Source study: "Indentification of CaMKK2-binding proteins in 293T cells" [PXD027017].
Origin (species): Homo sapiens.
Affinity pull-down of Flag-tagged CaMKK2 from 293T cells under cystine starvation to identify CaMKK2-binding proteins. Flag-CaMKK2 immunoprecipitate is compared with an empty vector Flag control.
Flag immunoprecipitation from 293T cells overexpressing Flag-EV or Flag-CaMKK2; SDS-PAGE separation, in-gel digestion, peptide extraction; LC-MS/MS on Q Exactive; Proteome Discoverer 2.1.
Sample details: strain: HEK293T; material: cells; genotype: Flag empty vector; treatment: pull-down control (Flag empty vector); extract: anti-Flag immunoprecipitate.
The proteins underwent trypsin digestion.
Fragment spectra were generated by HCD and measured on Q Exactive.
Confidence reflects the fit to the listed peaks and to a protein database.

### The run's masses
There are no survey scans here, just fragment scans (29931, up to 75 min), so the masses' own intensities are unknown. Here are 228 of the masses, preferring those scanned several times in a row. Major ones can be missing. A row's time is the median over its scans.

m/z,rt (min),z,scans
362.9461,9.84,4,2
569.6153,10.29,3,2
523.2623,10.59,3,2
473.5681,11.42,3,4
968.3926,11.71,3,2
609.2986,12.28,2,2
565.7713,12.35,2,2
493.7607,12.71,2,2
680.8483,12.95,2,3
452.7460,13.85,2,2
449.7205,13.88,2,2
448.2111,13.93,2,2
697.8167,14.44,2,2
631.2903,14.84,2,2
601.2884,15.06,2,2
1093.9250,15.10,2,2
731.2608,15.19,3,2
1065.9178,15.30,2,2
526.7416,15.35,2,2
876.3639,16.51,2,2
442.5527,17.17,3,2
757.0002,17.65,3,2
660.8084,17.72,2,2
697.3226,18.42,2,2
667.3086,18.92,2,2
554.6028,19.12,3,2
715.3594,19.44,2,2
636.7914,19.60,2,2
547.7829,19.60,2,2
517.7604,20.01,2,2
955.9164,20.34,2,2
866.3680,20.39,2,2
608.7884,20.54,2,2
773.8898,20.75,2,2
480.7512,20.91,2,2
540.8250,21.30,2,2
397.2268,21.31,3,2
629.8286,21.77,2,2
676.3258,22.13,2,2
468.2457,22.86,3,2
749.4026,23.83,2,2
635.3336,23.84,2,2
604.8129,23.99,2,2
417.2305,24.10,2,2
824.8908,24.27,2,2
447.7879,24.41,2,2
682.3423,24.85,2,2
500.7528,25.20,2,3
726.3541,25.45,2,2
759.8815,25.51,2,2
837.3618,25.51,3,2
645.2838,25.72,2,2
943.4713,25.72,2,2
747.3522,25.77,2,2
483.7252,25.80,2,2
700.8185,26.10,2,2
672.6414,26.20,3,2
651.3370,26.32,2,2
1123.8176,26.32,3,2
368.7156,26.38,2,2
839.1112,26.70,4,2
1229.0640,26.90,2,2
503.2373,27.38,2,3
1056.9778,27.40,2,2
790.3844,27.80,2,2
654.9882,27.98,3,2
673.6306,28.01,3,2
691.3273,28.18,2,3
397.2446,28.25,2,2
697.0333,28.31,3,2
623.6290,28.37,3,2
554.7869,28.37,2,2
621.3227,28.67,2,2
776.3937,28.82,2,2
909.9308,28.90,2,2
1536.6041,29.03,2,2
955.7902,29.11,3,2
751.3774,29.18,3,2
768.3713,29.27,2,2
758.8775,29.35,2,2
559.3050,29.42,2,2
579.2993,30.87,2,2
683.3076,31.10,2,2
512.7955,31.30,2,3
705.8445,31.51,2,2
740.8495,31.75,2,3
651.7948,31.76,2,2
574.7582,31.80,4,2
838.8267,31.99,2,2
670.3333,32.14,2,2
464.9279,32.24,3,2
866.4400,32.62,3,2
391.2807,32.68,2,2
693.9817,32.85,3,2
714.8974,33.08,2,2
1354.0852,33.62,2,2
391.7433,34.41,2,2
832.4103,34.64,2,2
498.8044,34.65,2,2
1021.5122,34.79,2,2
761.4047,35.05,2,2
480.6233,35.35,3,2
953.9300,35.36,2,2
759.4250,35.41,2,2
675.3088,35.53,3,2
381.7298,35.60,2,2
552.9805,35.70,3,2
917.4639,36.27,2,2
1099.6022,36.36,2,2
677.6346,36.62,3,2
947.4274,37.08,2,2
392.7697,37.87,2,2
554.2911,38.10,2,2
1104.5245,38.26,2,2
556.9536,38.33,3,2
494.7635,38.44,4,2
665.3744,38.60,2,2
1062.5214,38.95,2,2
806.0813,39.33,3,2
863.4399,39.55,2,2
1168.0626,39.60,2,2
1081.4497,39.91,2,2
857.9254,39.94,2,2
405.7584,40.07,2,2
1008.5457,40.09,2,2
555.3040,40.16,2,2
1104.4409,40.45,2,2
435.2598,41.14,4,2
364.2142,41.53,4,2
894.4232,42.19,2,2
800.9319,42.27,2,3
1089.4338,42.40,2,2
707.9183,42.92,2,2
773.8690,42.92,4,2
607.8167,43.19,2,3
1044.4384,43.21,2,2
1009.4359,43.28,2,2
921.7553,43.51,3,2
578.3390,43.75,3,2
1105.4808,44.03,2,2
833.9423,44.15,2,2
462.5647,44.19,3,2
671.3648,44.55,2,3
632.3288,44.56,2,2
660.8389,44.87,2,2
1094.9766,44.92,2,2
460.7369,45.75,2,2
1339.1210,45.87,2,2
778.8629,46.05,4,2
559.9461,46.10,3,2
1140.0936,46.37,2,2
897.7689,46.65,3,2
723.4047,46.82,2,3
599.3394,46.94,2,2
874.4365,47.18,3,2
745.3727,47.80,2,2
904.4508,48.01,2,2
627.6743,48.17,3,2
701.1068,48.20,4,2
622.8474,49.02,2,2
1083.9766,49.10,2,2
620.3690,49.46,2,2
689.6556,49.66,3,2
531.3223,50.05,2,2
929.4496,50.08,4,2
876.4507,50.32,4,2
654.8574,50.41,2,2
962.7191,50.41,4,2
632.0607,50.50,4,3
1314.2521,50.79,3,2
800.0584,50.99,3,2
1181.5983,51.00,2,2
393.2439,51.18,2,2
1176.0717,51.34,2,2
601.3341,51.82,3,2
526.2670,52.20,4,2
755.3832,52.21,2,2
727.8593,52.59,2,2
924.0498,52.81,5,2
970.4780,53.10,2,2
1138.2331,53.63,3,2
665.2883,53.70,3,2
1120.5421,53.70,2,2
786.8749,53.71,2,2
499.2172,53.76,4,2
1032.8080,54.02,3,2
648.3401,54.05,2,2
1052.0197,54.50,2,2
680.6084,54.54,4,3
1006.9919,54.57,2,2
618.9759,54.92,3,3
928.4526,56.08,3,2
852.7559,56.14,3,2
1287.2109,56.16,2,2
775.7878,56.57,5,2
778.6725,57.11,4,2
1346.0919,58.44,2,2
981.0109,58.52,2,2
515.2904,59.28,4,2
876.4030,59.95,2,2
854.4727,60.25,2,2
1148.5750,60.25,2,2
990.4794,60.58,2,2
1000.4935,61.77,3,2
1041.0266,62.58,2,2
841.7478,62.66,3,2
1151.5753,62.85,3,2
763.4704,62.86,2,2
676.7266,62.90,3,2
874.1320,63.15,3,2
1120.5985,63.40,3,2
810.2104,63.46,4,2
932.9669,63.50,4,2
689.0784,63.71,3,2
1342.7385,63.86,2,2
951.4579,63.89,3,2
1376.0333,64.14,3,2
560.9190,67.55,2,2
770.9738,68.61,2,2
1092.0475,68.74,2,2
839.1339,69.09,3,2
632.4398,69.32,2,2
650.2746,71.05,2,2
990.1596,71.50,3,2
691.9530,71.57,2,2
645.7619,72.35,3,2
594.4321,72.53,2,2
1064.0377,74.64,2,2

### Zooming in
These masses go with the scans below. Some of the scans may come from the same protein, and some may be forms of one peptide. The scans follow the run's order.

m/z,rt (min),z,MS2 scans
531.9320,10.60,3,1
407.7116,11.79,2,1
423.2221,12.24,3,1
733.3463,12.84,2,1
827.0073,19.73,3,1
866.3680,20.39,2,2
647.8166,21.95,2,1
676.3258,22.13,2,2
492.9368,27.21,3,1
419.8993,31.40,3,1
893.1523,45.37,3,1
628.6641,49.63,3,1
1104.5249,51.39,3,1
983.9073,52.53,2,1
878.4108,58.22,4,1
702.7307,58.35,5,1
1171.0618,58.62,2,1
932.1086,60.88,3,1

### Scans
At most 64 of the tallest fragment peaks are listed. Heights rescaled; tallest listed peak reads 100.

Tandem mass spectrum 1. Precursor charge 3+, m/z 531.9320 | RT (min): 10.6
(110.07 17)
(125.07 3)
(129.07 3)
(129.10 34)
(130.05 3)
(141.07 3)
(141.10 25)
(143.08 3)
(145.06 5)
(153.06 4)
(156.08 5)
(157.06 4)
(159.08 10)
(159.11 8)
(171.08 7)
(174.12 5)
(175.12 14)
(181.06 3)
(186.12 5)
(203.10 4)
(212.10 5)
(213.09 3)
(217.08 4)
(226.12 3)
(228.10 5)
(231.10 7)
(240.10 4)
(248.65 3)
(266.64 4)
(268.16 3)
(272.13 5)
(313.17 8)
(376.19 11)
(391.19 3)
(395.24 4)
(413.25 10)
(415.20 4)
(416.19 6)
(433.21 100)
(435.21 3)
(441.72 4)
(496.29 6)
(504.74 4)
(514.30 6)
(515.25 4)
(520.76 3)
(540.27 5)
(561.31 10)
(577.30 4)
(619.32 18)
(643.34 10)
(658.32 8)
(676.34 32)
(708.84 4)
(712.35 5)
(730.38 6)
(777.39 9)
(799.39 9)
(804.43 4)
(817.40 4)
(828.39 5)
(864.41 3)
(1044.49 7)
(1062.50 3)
Sequence: (cam)-KVQTESSTGSVGSNR
Confidence in the match: fair, 75%
Not ruled out: K(cam)VQTESSTGSVGSNR (speculative, 10%)
Source protein: Protein pelota homolog (PELO, Q9BRX2)
Interpreted peaks (top candidate):
141.07  TG-H2O internal
145.06  GS internal
159.08  TG internal
175.12  y1
186.12  b1
203.10  TE-CO internal
213.09  TE-H2O internal
217.08  ES internal
231.10  TE internal
248.65  b4-H2O(2+)
266.64  y5(2+)
268.16  b2-NH3
272.13  y2-NH3
313.17  b5-H2O(2+)
376.19  y3
395.24  b3-H2O
413.25  b3
415.20  y4-H2O
416.19  y4-NH3
433.21  y4
496.29  b4-H2O
514.30  b4
515.25  y5-NH3
619.32  y6
643.34  b5
658.32  y7-H2O
676.34  y7
712.35  b6-H2O
730.38  b6
777.39  y8
799.39  b7-H2O
817.40  b7
864.41  y9
1044.49  b10-H2O
1062.50  b10

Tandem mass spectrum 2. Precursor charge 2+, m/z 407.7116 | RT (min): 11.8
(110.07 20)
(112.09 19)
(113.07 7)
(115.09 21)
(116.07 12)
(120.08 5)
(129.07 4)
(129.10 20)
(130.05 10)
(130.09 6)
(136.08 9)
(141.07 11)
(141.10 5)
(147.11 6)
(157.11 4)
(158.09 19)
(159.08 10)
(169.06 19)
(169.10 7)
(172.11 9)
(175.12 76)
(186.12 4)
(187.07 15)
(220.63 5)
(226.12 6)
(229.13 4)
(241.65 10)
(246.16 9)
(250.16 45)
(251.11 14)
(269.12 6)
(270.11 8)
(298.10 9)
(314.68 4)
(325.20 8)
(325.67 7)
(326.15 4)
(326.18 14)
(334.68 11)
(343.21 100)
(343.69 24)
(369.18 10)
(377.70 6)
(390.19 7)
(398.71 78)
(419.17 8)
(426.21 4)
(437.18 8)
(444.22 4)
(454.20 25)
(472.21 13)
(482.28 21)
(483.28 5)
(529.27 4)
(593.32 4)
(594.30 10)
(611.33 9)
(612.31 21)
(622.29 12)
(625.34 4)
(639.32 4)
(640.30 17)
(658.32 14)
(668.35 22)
Sequence: EGERPAR
Confidence in the match: firm, 99%
Source protein: Small ribosomal subunit protein eS10 (RPS10, P46783) (or a close relative)
Interpreted peaks:
112.09  immonium R-NH3
141.10  PA-CO internal
157.11  y1-H2O
158.09  y1-NH3
159.08  a2
169.06  b2-H2O
169.10  PA internal
175.12  y1
187.07  b2
229.13  y2-NH3
241.65  y4-NH3(2+)
246.16  y2
250.16  y4(2+)
298.10  b3-H2O
314.68  y5(2+)
325.20  y3-H2O
326.18  y3-NH3
334.68  y6-NH3(2+)
343.21  y3
398.71  p-H2O(2+)
444.22  a4
454.20  b4-H2O
472.21  b4
482.28  y4-NH3
611.33  y5-NH3
612.31  a6
622.29  b6-H2O
640.30  b6
668.35  y6-NH3

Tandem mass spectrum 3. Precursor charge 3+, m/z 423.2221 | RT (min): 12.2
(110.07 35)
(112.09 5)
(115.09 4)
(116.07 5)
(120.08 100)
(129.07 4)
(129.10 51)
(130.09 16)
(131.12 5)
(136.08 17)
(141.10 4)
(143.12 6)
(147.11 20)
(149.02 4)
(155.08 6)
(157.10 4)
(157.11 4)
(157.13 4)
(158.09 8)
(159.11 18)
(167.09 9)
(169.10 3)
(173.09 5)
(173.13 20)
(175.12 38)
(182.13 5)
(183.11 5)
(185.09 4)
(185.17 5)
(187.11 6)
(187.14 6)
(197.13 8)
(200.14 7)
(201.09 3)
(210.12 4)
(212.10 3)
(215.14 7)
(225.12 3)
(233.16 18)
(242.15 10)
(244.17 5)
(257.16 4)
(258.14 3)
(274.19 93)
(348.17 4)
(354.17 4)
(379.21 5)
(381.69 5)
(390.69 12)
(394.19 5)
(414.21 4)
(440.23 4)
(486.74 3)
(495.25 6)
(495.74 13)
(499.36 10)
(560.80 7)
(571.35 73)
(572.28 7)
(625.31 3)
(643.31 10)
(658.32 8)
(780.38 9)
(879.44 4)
Sequence: FLQVHASSGH(cam)K
Confidence in the match: fair, 70%
Source protein: Protein pelota homolog (PELO, Q9BRX2), if the peptide is right
Interpreted peaks:
110.07  immonium H
120.08  immonium F
129.10  y1-H2O
130.09  y1-NH3
147.11  y1
233.16  a2
381.69  y7-H2O(2+)
390.69  y7(2+)
440.23  y8(2+)
495.25  y9-H2O(2+)
495.74  y9-NH3(2+)
560.80  y10(2+)
572.28  y5
625.31  y6-H2O
643.31  y6
780.38  y7
879.44  y8

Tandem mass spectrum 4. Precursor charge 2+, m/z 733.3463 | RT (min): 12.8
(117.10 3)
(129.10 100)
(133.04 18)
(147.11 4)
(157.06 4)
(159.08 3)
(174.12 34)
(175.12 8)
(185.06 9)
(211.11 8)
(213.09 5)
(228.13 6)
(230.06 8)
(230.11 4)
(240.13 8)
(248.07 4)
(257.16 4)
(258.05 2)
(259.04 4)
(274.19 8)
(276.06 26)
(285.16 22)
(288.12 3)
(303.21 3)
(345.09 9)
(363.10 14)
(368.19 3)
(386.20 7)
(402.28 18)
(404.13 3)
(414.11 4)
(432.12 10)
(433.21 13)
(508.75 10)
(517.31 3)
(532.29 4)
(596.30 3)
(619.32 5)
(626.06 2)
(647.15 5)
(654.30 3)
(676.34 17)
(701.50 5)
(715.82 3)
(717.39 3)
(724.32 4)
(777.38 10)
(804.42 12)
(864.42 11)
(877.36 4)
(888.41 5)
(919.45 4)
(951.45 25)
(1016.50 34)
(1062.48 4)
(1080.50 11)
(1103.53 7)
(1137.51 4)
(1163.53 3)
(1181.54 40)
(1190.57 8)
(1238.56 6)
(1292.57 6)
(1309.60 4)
Sequence: (cam)-VQTESSTGSVGSNR
Confidence in the match: good, 85%
Source protein: Protein pelota homolog (PELO, Q9BRX2)
Interpreted peaks:
129.10  a1
159.08  TG internal
175.12  y1
230.11  QT internal
257.16  a2
285.16  b2
368.19  b3-H2O
386.20  b3
433.21  y4
532.29  y5
619.32  y6
676.34  y7
777.38  y8
864.42  y9
951.45  y10
1062.48  y11-H2O
1080.50  y11
1163.53  y12-H2O
1181.54  y12
1292.57  y13-NH3
1309.60  y13

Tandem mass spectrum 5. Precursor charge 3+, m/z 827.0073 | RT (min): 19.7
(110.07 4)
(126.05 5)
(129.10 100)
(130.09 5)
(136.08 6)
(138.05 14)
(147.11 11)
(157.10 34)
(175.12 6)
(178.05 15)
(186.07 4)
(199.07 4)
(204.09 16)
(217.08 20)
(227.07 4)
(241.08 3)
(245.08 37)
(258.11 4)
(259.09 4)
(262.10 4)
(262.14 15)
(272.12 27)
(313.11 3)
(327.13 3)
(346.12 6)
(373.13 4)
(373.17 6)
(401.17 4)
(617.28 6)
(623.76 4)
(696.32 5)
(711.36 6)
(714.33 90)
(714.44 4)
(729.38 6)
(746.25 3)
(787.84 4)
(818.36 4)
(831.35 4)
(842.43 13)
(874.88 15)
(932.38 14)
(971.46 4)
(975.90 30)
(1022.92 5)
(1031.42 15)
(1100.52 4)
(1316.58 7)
Sequence: GVDEQSDSSEESEEEKPPEEDK
Confidence in the match: firm, 99%
Source protein: General transcription factor IIF subunit 1 (GTF2F1, P35269)
Interpreted peaks:
129.10  a2
130.09  y1-NH3
147.11  y1
157.10  b2
199.07  SE-H2O internal
217.08  SE internal
227.07  DE-H2O internal
241.08  EE-H2O internal
245.08  DE internal
258.11  EQ internal
259.09  EE internal
262.14  y2
272.12  b3
346.12  SEE internal
373.13  DEQ internal
373.17  y3-H2O
401.17  b4
617.28  y5
696.32  y6-H2O
714.33  y6
787.84  y13(2+)
831.35  y14(2+)
842.43  y7
874.88  y15(2+)
932.38  y16(2+)
971.46  y8
975.90  y17(2+)
1031.42  y18-NH3(2+)
1100.52  y9
1316.58  y11

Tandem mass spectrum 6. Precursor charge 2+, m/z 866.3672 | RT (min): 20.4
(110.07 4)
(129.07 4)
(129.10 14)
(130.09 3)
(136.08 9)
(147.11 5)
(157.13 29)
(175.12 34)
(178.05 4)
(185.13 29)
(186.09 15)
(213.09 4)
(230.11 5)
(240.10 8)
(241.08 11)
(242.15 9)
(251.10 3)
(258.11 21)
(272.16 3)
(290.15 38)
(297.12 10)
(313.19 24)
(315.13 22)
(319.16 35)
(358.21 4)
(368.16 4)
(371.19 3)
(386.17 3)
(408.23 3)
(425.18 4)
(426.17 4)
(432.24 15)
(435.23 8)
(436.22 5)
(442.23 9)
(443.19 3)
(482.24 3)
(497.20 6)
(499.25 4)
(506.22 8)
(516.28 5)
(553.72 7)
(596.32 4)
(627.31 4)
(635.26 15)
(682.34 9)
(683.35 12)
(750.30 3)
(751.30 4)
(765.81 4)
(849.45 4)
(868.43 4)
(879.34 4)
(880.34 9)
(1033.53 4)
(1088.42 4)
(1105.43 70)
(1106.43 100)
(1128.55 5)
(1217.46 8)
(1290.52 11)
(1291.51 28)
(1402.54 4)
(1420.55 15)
Sequence: ALQEGQPEEDETDDR
Confidence in the match: firm, 99%
Source protein: Leukocyte receptor cluster member 1 (LENG1, Q96BZ8)
Interpreted peaks:
157.13  a2
175.12  y1
185.13  b2
290.15  y2
297.12  QEG-H2O internal
313.19  b3
315.13  QEG internal
371.19  LQE internal
442.23  b4
443.19  QEGQ internal
499.25  b5
506.22  y4
627.31  b6
635.26  y5
750.30  y6
765.81  y13-NH3(2+)
879.34  y7
1105.43  y9
1290.52  y11
1402.54  y12-NH3

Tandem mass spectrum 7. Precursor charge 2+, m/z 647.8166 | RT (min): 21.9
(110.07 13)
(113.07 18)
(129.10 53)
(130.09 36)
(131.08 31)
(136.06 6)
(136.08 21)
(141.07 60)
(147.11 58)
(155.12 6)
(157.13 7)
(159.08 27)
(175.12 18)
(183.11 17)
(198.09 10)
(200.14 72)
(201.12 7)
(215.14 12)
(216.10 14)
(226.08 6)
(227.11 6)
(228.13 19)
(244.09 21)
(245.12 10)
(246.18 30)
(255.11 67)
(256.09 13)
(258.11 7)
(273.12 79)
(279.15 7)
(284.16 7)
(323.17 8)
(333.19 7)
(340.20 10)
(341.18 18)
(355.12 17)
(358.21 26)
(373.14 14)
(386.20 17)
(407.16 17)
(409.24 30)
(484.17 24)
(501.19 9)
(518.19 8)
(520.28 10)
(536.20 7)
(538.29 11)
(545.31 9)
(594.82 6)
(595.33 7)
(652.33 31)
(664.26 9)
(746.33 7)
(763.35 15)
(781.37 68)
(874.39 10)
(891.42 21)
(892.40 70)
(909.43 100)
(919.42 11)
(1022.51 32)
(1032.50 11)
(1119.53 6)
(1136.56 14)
Sequence: GTNIQENEYVK
Confidence in the match: firm, 99%
Source protein: Protein pelota homolog (PELO, Q9BRX2)
Interpreted peaks:
129.10  y1-H2O
130.09  y1-NH3
131.08  a2
136.08  immonium Y
141.07  b2-H2O
147.11  y1
159.08  b2
198.09  TN-H2O internal
200.14  NI-CO internal
216.10  TN internal
226.08  EN-H2O internal
228.13  NI internal
244.09  EN internal
245.12  a3
246.18  y2
255.11  b3-H2O
256.09  b3-NH3
258.11  QE internal
273.12  b3
355.12  ENE-H2O internal
358.21  a4
373.14  ENE internal
386.20  b4
407.16  NEY internal
409.24  y3
501.19  QENE internal
520.28  y4-H2O
536.20  ENEY internal
538.29  y4
652.33  y5
763.35  y6-H2O
781.37  y6
891.42  y7-H2O
892.40  y7-NH3
909.43  y7
1022.51  y8
1119.53  y9-NH3
1136.56  y9

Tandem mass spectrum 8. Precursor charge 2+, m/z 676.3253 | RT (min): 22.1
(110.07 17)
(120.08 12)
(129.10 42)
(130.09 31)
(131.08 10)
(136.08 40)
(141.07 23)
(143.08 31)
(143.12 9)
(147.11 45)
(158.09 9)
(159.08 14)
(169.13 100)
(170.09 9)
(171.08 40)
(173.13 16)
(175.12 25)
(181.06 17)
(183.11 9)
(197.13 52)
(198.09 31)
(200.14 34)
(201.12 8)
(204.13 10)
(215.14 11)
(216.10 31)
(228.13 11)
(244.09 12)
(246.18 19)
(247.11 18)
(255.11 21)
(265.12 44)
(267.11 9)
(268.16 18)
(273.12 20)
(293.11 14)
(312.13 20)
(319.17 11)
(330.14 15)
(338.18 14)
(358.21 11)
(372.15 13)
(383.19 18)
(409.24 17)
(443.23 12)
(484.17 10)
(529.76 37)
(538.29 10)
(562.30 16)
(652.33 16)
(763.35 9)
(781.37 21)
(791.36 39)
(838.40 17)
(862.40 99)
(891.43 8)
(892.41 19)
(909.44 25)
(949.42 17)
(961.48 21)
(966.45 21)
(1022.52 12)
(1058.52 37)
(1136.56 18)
Relative to scan 7, the neutral mass is about 57.02 Da heavier. Shared peaks include scan 7's y1, y2, y3, y4, y5, y6, y8 and y9. Shifted by that mass: scan 7's b2 to 216.10, b3 to 330.14, b4 to 443.23.
Sequence: (cam)-GTNIQENEYVK
Confidence in the match: fair, 70%
Source protein: Protein pelota homolog (PELO, Q9BRX2), if the peptide is right
Interpreted peaks:
129.10  y1-H2O
130.09  y1-NH3
136.08  immonium Y
147.11  y1
198.09  b2-H2O
216.10  b2
246.18  y2
312.13  b3-H2O
330.14  b3
409.24  y3
443.23  b4
538.29  y4
652.33  y5
781.37  y6
892.41  y7-NH3
1022.52  y8
1136.56  y9

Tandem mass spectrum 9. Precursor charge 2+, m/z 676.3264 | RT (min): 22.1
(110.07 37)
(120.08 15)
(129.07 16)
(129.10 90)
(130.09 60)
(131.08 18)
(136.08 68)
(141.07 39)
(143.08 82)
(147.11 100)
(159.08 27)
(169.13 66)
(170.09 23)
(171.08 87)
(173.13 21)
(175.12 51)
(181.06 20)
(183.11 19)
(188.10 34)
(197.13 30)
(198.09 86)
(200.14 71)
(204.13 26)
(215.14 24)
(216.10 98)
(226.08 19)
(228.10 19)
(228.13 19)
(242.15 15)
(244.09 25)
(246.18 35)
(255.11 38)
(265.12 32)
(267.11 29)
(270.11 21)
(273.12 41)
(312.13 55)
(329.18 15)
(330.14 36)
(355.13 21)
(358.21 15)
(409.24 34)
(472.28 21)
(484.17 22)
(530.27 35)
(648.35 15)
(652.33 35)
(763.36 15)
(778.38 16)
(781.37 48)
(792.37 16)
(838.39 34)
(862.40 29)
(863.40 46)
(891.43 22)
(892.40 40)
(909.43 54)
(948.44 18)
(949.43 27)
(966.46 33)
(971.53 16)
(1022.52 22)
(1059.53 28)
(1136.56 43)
Compared with scan 7, the neutral mass is about 57.02 Da heavier. Recurring here: scan 7's y1, y2, y3, y5, y6, y7, y8 and y9. Shifted by that mass: scan 7's b2 to 216.10, b3 to 330.14.
Sequence: (cam)-GTNIQENEYVK
Confidence in the match: fair, 70%
Source protein: Protein pelota homolog (PELO, Q9BRX2), if the peptide is right
Interpreted peaks:
129.10  y1-H2O
130.09  y1-NH3
136.08  immonium Y
147.11  y1
188.10  a2
198.09  b2-H2O
216.10  b2
246.18  y2
312.13  b3-H2O
329.18  TNI internal
330.14  b3
409.24  y3
652.33  y5
763.36  y6-H2O
781.37  y6
891.43  y7-H2O
892.40  y7-NH3
909.43  y7
1022.52  y8
1136.56  y9

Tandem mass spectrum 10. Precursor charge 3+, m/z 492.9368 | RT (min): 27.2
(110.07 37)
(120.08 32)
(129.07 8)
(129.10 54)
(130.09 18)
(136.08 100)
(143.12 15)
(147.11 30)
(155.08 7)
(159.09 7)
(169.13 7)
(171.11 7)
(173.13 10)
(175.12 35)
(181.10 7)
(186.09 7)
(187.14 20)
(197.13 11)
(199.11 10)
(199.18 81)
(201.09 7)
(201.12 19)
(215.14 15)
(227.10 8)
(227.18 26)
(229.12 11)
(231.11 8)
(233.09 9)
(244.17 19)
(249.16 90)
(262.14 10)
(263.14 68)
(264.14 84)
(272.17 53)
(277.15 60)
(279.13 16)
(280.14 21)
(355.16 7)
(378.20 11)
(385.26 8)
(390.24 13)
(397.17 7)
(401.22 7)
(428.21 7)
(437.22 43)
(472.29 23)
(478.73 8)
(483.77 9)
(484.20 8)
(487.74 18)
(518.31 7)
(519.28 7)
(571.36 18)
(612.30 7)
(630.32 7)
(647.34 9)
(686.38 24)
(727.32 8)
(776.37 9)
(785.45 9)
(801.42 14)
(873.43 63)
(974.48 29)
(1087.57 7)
Sequence: ILYLTPEQEKDK
Confidence in the match: firm, 99%
Source protein: Eukaryotic peptide chain release factor subunit 1 (ETF1, P62495)
Interpreted peaks:
129.10  y1-H2O
130.09  y1-NH3
136.08  immonium Y
147.11  y1
199.18  a2
227.18  b2
262.14  y2
355.16  PEQ internal
378.20  YLT internal
390.24  b3
428.21  y7-H2O(2+)
437.22  y7(2+)
478.73  y8-H2O(2+)
487.74  y8(2+)
519.28  y4
612.30  PEQEK internal
647.34  y5
727.32  PEQEKD internal
776.37  y6
873.43  y7
974.48  y8
1087.57  b9

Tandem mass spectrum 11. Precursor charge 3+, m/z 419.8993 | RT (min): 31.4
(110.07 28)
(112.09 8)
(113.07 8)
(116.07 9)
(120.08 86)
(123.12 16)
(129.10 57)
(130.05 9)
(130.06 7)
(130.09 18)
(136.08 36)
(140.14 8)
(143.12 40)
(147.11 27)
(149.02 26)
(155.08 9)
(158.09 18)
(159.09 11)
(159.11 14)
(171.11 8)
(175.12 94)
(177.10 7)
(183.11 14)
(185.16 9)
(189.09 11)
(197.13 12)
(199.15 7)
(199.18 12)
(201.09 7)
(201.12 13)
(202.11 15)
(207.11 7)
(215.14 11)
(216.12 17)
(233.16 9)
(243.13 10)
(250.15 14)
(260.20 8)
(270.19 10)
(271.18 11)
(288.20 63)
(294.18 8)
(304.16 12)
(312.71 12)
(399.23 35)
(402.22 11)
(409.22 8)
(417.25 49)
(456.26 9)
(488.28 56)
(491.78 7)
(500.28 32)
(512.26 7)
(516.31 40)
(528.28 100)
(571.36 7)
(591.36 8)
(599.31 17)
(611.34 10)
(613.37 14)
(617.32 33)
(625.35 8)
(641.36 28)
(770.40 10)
Sequence: RIEELEAELR
Confidence in the match: firm, 99%
Source protein: Homer protein homolog 2 (HOMER2, Q9NSB8)
Interpreted peaks:
112.09  immonium R-NH3
158.09  y1-NH3
175.12  y1
270.19  b2
271.18  y2-NH3
288.20  y2
399.23  b3
417.25  y3
488.28  y4
500.28  a4
528.28  b4
599.31  y5-H2O
617.32  y5
641.36  b5
770.40  b6

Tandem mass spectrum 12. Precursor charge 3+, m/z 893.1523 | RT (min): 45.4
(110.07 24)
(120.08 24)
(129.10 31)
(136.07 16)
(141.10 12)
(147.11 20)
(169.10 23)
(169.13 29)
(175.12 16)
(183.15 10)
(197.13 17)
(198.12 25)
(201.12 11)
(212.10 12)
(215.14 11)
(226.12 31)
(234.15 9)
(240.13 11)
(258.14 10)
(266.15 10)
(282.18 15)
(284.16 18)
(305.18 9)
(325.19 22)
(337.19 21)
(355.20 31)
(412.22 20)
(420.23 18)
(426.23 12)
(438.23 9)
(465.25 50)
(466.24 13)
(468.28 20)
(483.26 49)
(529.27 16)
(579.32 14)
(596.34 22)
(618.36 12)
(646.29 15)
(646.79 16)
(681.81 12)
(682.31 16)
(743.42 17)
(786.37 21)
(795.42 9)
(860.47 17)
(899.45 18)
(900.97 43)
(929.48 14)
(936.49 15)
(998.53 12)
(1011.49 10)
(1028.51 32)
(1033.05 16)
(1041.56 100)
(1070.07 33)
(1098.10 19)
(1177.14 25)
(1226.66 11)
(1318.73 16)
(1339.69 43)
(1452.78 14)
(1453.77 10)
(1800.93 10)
Sequence: (cam)-APVSALPLAPNHLGGGAVVLGAESHASK
Confidence in the match: fair, 70%
Source protein: Syntaxin-5 (STX5, Q13190), if the peptide is right
Interpreted peaks:
110.07  immonium H
129.10  y1-H2O
141.10  AP-CO internal
147.11  y1
169.10  AP internal
169.13  PV-CO internal
197.13  PV internal
198.12  a2
212.10  PN internal
226.12  b2
234.15  y2
240.13  VSA-H2O internal
258.14  VSA internal
266.15  PVS-H2O internal
282.18  ALP internal
284.16  PVS internal
305.18  y3
325.19  b3
355.20  PVSA internal
412.22  b4
465.25  b5-H2O
468.28  PVSAL internal
483.26  b5
529.27  y5
596.34  b6
786.37  y8
795.42  y17(2+)
899.45  y9
900.97  y19(2+)
936.49  y20(2+)
998.53  y10
1033.05  y22-NH3(2+)
1041.56  y22(2+)
1098.10  y23(2+)
1177.14  y25(2+)
1226.66  y26(2+)
1339.69  y15
1452.78  b15
1800.93  y19

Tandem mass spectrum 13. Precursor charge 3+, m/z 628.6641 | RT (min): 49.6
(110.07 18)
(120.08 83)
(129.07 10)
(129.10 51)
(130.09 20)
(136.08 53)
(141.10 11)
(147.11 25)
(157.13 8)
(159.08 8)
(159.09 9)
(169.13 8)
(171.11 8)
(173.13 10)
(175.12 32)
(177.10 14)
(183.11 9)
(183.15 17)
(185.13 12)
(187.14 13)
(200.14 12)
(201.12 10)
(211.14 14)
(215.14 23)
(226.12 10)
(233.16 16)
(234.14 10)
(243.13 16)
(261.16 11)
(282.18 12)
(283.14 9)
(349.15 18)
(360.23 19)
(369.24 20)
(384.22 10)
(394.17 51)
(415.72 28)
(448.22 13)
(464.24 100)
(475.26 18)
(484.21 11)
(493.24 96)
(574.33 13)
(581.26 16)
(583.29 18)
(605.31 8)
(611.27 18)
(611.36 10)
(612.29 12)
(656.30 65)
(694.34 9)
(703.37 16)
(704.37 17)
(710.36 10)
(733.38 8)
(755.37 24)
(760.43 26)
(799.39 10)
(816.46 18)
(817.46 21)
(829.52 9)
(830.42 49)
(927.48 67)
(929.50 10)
Sequence: KMAERPTAAPRSMTHAK selected as M+1
Confidence in the match: speculative, 35%
Source protein: Anillin (ANLN, Q9NQW6), if the peptide is right
Interpreted peaks:
110.07  immonium H
129.10  y1-H2O
130.09  y1-NH3
147.11  y1
200.14  y2-H2O
201.12  y2-NH3
415.72  y7(2+)
464.24  y8(2+)
703.37  y13-H2O(2+)
830.42  y7
927.48  y8

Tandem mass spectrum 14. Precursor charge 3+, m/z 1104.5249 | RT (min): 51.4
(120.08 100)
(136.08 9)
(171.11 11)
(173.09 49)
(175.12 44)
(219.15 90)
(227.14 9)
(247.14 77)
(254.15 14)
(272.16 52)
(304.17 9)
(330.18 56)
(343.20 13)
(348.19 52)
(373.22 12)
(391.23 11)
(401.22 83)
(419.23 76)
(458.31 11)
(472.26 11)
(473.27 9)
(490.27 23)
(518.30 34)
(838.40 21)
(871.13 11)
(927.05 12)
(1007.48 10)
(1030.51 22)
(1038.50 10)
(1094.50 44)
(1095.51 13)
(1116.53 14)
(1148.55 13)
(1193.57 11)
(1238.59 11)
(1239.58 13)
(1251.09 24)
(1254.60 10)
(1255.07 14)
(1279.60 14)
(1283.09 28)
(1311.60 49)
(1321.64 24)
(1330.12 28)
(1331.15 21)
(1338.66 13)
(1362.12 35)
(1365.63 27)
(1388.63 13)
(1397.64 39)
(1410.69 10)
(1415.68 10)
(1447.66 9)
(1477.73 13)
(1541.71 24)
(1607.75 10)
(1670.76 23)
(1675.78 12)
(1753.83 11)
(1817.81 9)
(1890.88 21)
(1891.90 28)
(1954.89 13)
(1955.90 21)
Sequence: FVTAVATGGPDNQVHFEGYQVSNQC(cam)M(ox)ALVR
Confidence in the match: firm, 99%
Source protein: Nuclear protein localization protein 4 homolog (NPLOC4, Q8TAT6)
Interpreted peaks:
120.08  immonium F
136.08  immonium Y
171.11  AV internal
173.09  TA internal
175.12  y1
219.15  a2
247.14  b2
254.15  VTA-H2O internal
272.16  VTA internal
330.18  b3-H2O
343.20  TAVA internal
348.19  b3
391.23  a4
401.22  b4-H2O
419.23  b4
458.31  y4
518.30  b5
1007.48  y8
1030.51  y9-CH4SO
1094.50  y9
1116.53  y19-CH4SO(2+)
1148.55  y19(2+)
1193.57  y10
1254.60  y21(2+)
1279.60  y23-CH4SO(2+)
1283.09  y22(2+)
1311.60  y23(2+)
1321.64  y11
1330.12  y24-CH4SO(2+)
1362.12  y24(2+)
1365.63  y25-CH4SO(2+)
1388.63  y25-H2O(2+)
1397.64  y25(2+)
1477.73  b15-NH3
1541.71  y13
1670.76  y14
1753.83  b17-NH3
1817.81  y15
1954.89  y16
1955.90  y16 13C

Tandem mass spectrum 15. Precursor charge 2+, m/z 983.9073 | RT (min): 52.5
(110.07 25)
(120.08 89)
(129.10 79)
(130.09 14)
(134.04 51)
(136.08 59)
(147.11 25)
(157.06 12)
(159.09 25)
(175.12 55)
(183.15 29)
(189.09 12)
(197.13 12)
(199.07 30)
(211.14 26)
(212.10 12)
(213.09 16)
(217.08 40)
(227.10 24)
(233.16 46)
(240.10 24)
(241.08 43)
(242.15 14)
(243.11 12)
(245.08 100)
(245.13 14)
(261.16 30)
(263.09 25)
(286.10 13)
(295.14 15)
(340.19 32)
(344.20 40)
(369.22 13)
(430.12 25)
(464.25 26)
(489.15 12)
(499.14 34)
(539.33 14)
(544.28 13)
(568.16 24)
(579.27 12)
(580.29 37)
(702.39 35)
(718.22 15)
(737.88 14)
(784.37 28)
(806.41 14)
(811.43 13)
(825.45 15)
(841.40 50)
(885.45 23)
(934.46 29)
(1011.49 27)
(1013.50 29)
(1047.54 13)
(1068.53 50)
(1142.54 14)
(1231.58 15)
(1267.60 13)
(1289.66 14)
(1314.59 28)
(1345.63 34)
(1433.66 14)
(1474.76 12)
Sequence: FPVPELSDQEGDSSSEED
Confidence in the match: good, 90%
Source protein: Protein pelota homolog (PELO, Q9BRX2)
Interpreted peaks:
120.08  immonium F
134.04  y1
245.08  y2-H2O
245.13  b2
263.09  y2
340.19  PEL internal
344.20  b3
1013.50  b9
1142.54  b10
1314.59  b12

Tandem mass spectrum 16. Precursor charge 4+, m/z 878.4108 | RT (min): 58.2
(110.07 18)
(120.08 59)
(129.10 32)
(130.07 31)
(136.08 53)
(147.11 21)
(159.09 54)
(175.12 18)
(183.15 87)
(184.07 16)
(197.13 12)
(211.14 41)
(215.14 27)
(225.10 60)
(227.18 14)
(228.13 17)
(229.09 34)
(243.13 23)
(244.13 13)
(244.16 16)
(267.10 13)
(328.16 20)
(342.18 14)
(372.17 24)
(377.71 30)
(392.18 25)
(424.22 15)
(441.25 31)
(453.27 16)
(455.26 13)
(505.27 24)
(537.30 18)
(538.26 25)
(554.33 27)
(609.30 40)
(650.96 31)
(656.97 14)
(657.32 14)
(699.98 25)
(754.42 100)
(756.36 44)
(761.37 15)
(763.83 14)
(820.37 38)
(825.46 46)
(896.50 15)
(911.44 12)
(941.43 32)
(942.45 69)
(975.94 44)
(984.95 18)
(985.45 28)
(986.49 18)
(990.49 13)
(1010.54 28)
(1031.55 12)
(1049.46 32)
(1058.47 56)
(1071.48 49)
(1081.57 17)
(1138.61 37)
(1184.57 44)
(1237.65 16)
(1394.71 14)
Sequence: SHFTDKETGQEHELIESM(ox)PLLEWFANNYK selected as M+1
Confidence in the match: firm, 99%
Source protein: Eukaryotic peptide chain release factor subunit 1 (ETF1, P62495)
Interpreted peaks:
110.07  immonium H
120.08  immonium F
129.10  y1-H2O
136.08  immonium Y
147.11  y1
159.09  immonium W
183.15  PL-CO internal
211.14  PL internal
215.14  EL-CO internal
225.10  b2
227.18  LI internal
229.09  NN internal
243.13  EL internal
244.13  DK internal
372.17  b3
424.22  y3
453.27  PLLE internal
538.26  y4
609.30  y5
656.97  b17(3+)
756.36  y6
763.83  b13(2+)
820.37  b14(2+)
941.43  b16(2+)
942.45  y7
975.94  b17-H2O(2+)
984.95  b17(2+)
985.45  b17(2+) 13C
1049.46  b18-H2O(2+)
1058.47  b18(2+)
1071.48  y8
1184.57  y9
1394.71  y11

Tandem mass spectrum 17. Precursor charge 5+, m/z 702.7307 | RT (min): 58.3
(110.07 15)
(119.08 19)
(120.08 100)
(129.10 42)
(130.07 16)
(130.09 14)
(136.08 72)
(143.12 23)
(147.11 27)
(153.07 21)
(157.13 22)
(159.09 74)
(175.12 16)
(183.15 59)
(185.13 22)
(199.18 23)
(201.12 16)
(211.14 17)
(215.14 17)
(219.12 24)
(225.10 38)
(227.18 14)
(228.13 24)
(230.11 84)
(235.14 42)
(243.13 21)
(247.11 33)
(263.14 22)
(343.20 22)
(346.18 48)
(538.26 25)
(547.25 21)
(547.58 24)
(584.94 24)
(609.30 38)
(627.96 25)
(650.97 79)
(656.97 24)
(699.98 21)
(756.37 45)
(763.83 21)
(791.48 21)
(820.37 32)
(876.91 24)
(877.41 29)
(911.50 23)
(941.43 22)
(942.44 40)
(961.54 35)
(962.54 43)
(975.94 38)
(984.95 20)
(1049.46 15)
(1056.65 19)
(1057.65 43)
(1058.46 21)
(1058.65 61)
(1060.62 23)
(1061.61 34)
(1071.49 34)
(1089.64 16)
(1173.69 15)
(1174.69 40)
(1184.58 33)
Sequence: SHFTDKETGQEHELIESM(ox)PLLEWFANNYK
Confidence in the match: firm, 99%
Source protein: Eukaryotic peptide chain release factor subunit 1 (ETF1, P62495)
Interpreted peaks:
110.07  immonium H
120.08  immonium F
129.10  y1-H2O
130.09  y1-NH3
136.08  immonium Y
147.11  y1
159.09  immonium W
183.15  PL-CO internal
199.18  LI-CO internal
211.14  PL internal
215.14  EL-CO internal
225.10  b2
227.18  LI internal
243.13  EL internal
538.26  y4
547.25  b14(3+)
547.58  b14(3+) 13C
584.94  b15(3+)
609.30  y5
627.96  b16(3+)
656.97  b17(3+)
756.37  y6
763.83  b13(2+)
820.37  b14(2+)
876.91  b15(2+)
877.41  b15(2+) 13C
941.43  b16(2+)
942.44  y7
975.94  b17-H2O(2+)
984.95  b17(2+)
1049.46  b18-H2O(2+)
1058.46  b18(2+)
1071.49  y8
1184.58  y9

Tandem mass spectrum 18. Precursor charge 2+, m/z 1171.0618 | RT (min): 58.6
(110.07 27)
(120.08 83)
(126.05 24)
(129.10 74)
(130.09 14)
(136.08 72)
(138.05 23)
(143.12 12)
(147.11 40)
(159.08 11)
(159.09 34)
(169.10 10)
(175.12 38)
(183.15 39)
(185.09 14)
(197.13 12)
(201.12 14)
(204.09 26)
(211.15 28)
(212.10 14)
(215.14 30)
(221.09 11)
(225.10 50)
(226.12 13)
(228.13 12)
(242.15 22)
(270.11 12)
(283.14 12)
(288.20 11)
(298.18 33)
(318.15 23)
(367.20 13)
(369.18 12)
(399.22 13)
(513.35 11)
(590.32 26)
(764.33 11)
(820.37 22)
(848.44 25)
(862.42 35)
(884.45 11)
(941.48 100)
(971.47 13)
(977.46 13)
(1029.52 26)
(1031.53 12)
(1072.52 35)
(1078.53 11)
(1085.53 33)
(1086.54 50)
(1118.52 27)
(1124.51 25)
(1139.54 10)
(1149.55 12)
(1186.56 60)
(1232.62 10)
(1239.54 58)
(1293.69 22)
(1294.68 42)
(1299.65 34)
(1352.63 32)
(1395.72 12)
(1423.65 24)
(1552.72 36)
Sequence: TTLTLC(cam)VEAIDFDSQAC(cam)QLR
Confidence in the match: good, 90%
Source protein: Protein pelota homolog (PELO, Q9BRX2)
Interpreted peaks:
120.08  immonium F
175.12  y1
185.09  b2-H2O
288.20  y2
298.18  b3-H2O
399.22  b4-H2O
862.42  y7
971.47  b9-H2O
977.46  y8
1124.51  y9
1239.54  y10
1352.63  y11
1423.65  y12
1552.72  y13

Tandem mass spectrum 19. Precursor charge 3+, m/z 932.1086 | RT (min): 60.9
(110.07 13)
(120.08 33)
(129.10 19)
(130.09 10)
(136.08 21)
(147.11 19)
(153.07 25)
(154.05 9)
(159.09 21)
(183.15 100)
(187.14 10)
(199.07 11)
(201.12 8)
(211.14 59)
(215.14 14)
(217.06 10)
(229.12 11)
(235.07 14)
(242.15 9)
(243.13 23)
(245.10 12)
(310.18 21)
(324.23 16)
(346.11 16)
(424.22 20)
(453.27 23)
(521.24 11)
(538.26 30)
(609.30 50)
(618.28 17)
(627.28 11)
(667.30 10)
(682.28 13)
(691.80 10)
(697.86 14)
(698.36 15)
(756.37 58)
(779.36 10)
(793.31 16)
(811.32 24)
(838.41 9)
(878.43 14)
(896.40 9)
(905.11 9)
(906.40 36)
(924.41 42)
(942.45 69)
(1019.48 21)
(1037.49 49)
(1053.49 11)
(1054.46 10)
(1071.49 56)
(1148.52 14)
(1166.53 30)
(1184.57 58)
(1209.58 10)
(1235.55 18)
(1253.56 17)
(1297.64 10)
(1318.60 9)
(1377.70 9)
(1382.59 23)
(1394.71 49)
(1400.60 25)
Compared with scan 17, this peptide measures about 715.31 Da lighter. Recurring here: scan 17's y1, y4, y5, y6, y7, y8 and y9. Moved by the same mass, divided by the ion's charge: that scan's b17(2+) to 627.28 (b11(2+) here).
Sequence: ETGQEHELIESM(ox)PLLEWFANNYK
Confidence in the match: firm, 99%
Source protein: Eukaryotic peptide chain release factor subunit 1 (ETF1, P62495)
Interpreted peaks:
110.07  immonium H
120.08  immonium F
129.10  y1-H2O
130.09  y1-NH3
136.08  immonium Y
147.11  y1
159.09  immonium W
183.15  PL-CO internal
211.14  PL internal
215.14  EL-CO internal
217.06  SM(ox)-H2O internal
235.07  SM(ox) internal
243.13  EL internal
245.10  M(ox)P internal
310.18  y2
324.23  PLL internal
424.22  y3
453.27  PLLE internal
521.24  y4-NH3
538.26  y4
609.30  y5
618.28  b11-H2O(2+)
627.28  b11(2+)
682.28  b6
691.80  b12-H2O(2+)
697.86  y11(2+)
698.36  y11(2+) 13C
756.37  y6
793.31  b7-H2O
811.32  b7
906.40  b8-H2O
924.41  b8
942.45  y7
1019.48  b9-H2O
1037.49  b9
1053.49  y8-H2O
1054.46  y8-NH3
1071.49  y8
1148.52  b10-H2O
1166.53  b10
1184.57  y9
1235.55  b11-H2O
1253.56  b11
1382.59  b12-H2O
1394.71  y11
1400.60  b12

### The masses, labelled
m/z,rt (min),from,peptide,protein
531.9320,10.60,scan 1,(cam)-KVQTESSTGSVGSNR (site uncertain),PELO
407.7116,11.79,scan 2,EGERPAR,RPS10 (or a close relative)
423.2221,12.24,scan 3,FLQVHASSGH(cam)K (uncertain),"PELO, if the peptide is right"
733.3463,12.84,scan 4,(cam)-VQTESSTGSVGSNR,PELO
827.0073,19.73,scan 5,GVDEQSDSSEESEEEKPPEEDK,GTF2F1
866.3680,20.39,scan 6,ALQEGQPEEDETDDR,LENG1
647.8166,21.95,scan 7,GTNIQENEYVK,PELO
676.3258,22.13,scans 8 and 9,(cam)-GTNIQENEYVK (uncertain),"PELO, if the peptide is right"
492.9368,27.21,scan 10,ILYLTPEQEKDK,ETF1
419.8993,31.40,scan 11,RIEELEAELR,HOMER2
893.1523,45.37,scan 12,(cam)-APVSALPLAPNHLGGGAVVLGAESHASK (uncertain),"STX5, if the peptide is right"
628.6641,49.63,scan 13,KMAERPTAAPRSMTHAK selected as M+1 (only a guess),"ANLN, if the peptide is right"
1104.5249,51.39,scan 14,FVTAVATGGPDNQVHFEGYQVSNQC(cam)M(ox)ALVR,NPLOC4
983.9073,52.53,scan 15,FPVPELSDQEGDSSSEED,PELO
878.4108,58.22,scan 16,SHFTDKETGQEHELIESM(ox)PLLEWFANNYK selected as M+1,ETF1
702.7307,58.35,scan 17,SHFTDKETGQEHELIESM(ox)PLLEWFANNYK,ETF1
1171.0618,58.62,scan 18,TTLTLC(cam)VEAIDFDSQAC(cam)QLR,PELO
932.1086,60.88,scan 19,ETGQEHELIESM(ox)PLLEWFANNYK,ETF1

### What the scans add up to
- Scans 1, 4, 7, 15 and 18: 5 peptides of Protein pelota homolog (PELO, Q9BRX2). These scans cover residues 46-60, 63-82, 85-95 and 368-385 of its 385 residues. Scans 3, 8 and 9 may belong here too.
- Scans 10, 16, 17 and 19: 3 peptides of Eukaryotic peptide chain release factor subunit 1 (ETF1, P62495). These scans cover residues 343-383 of its 437 residues.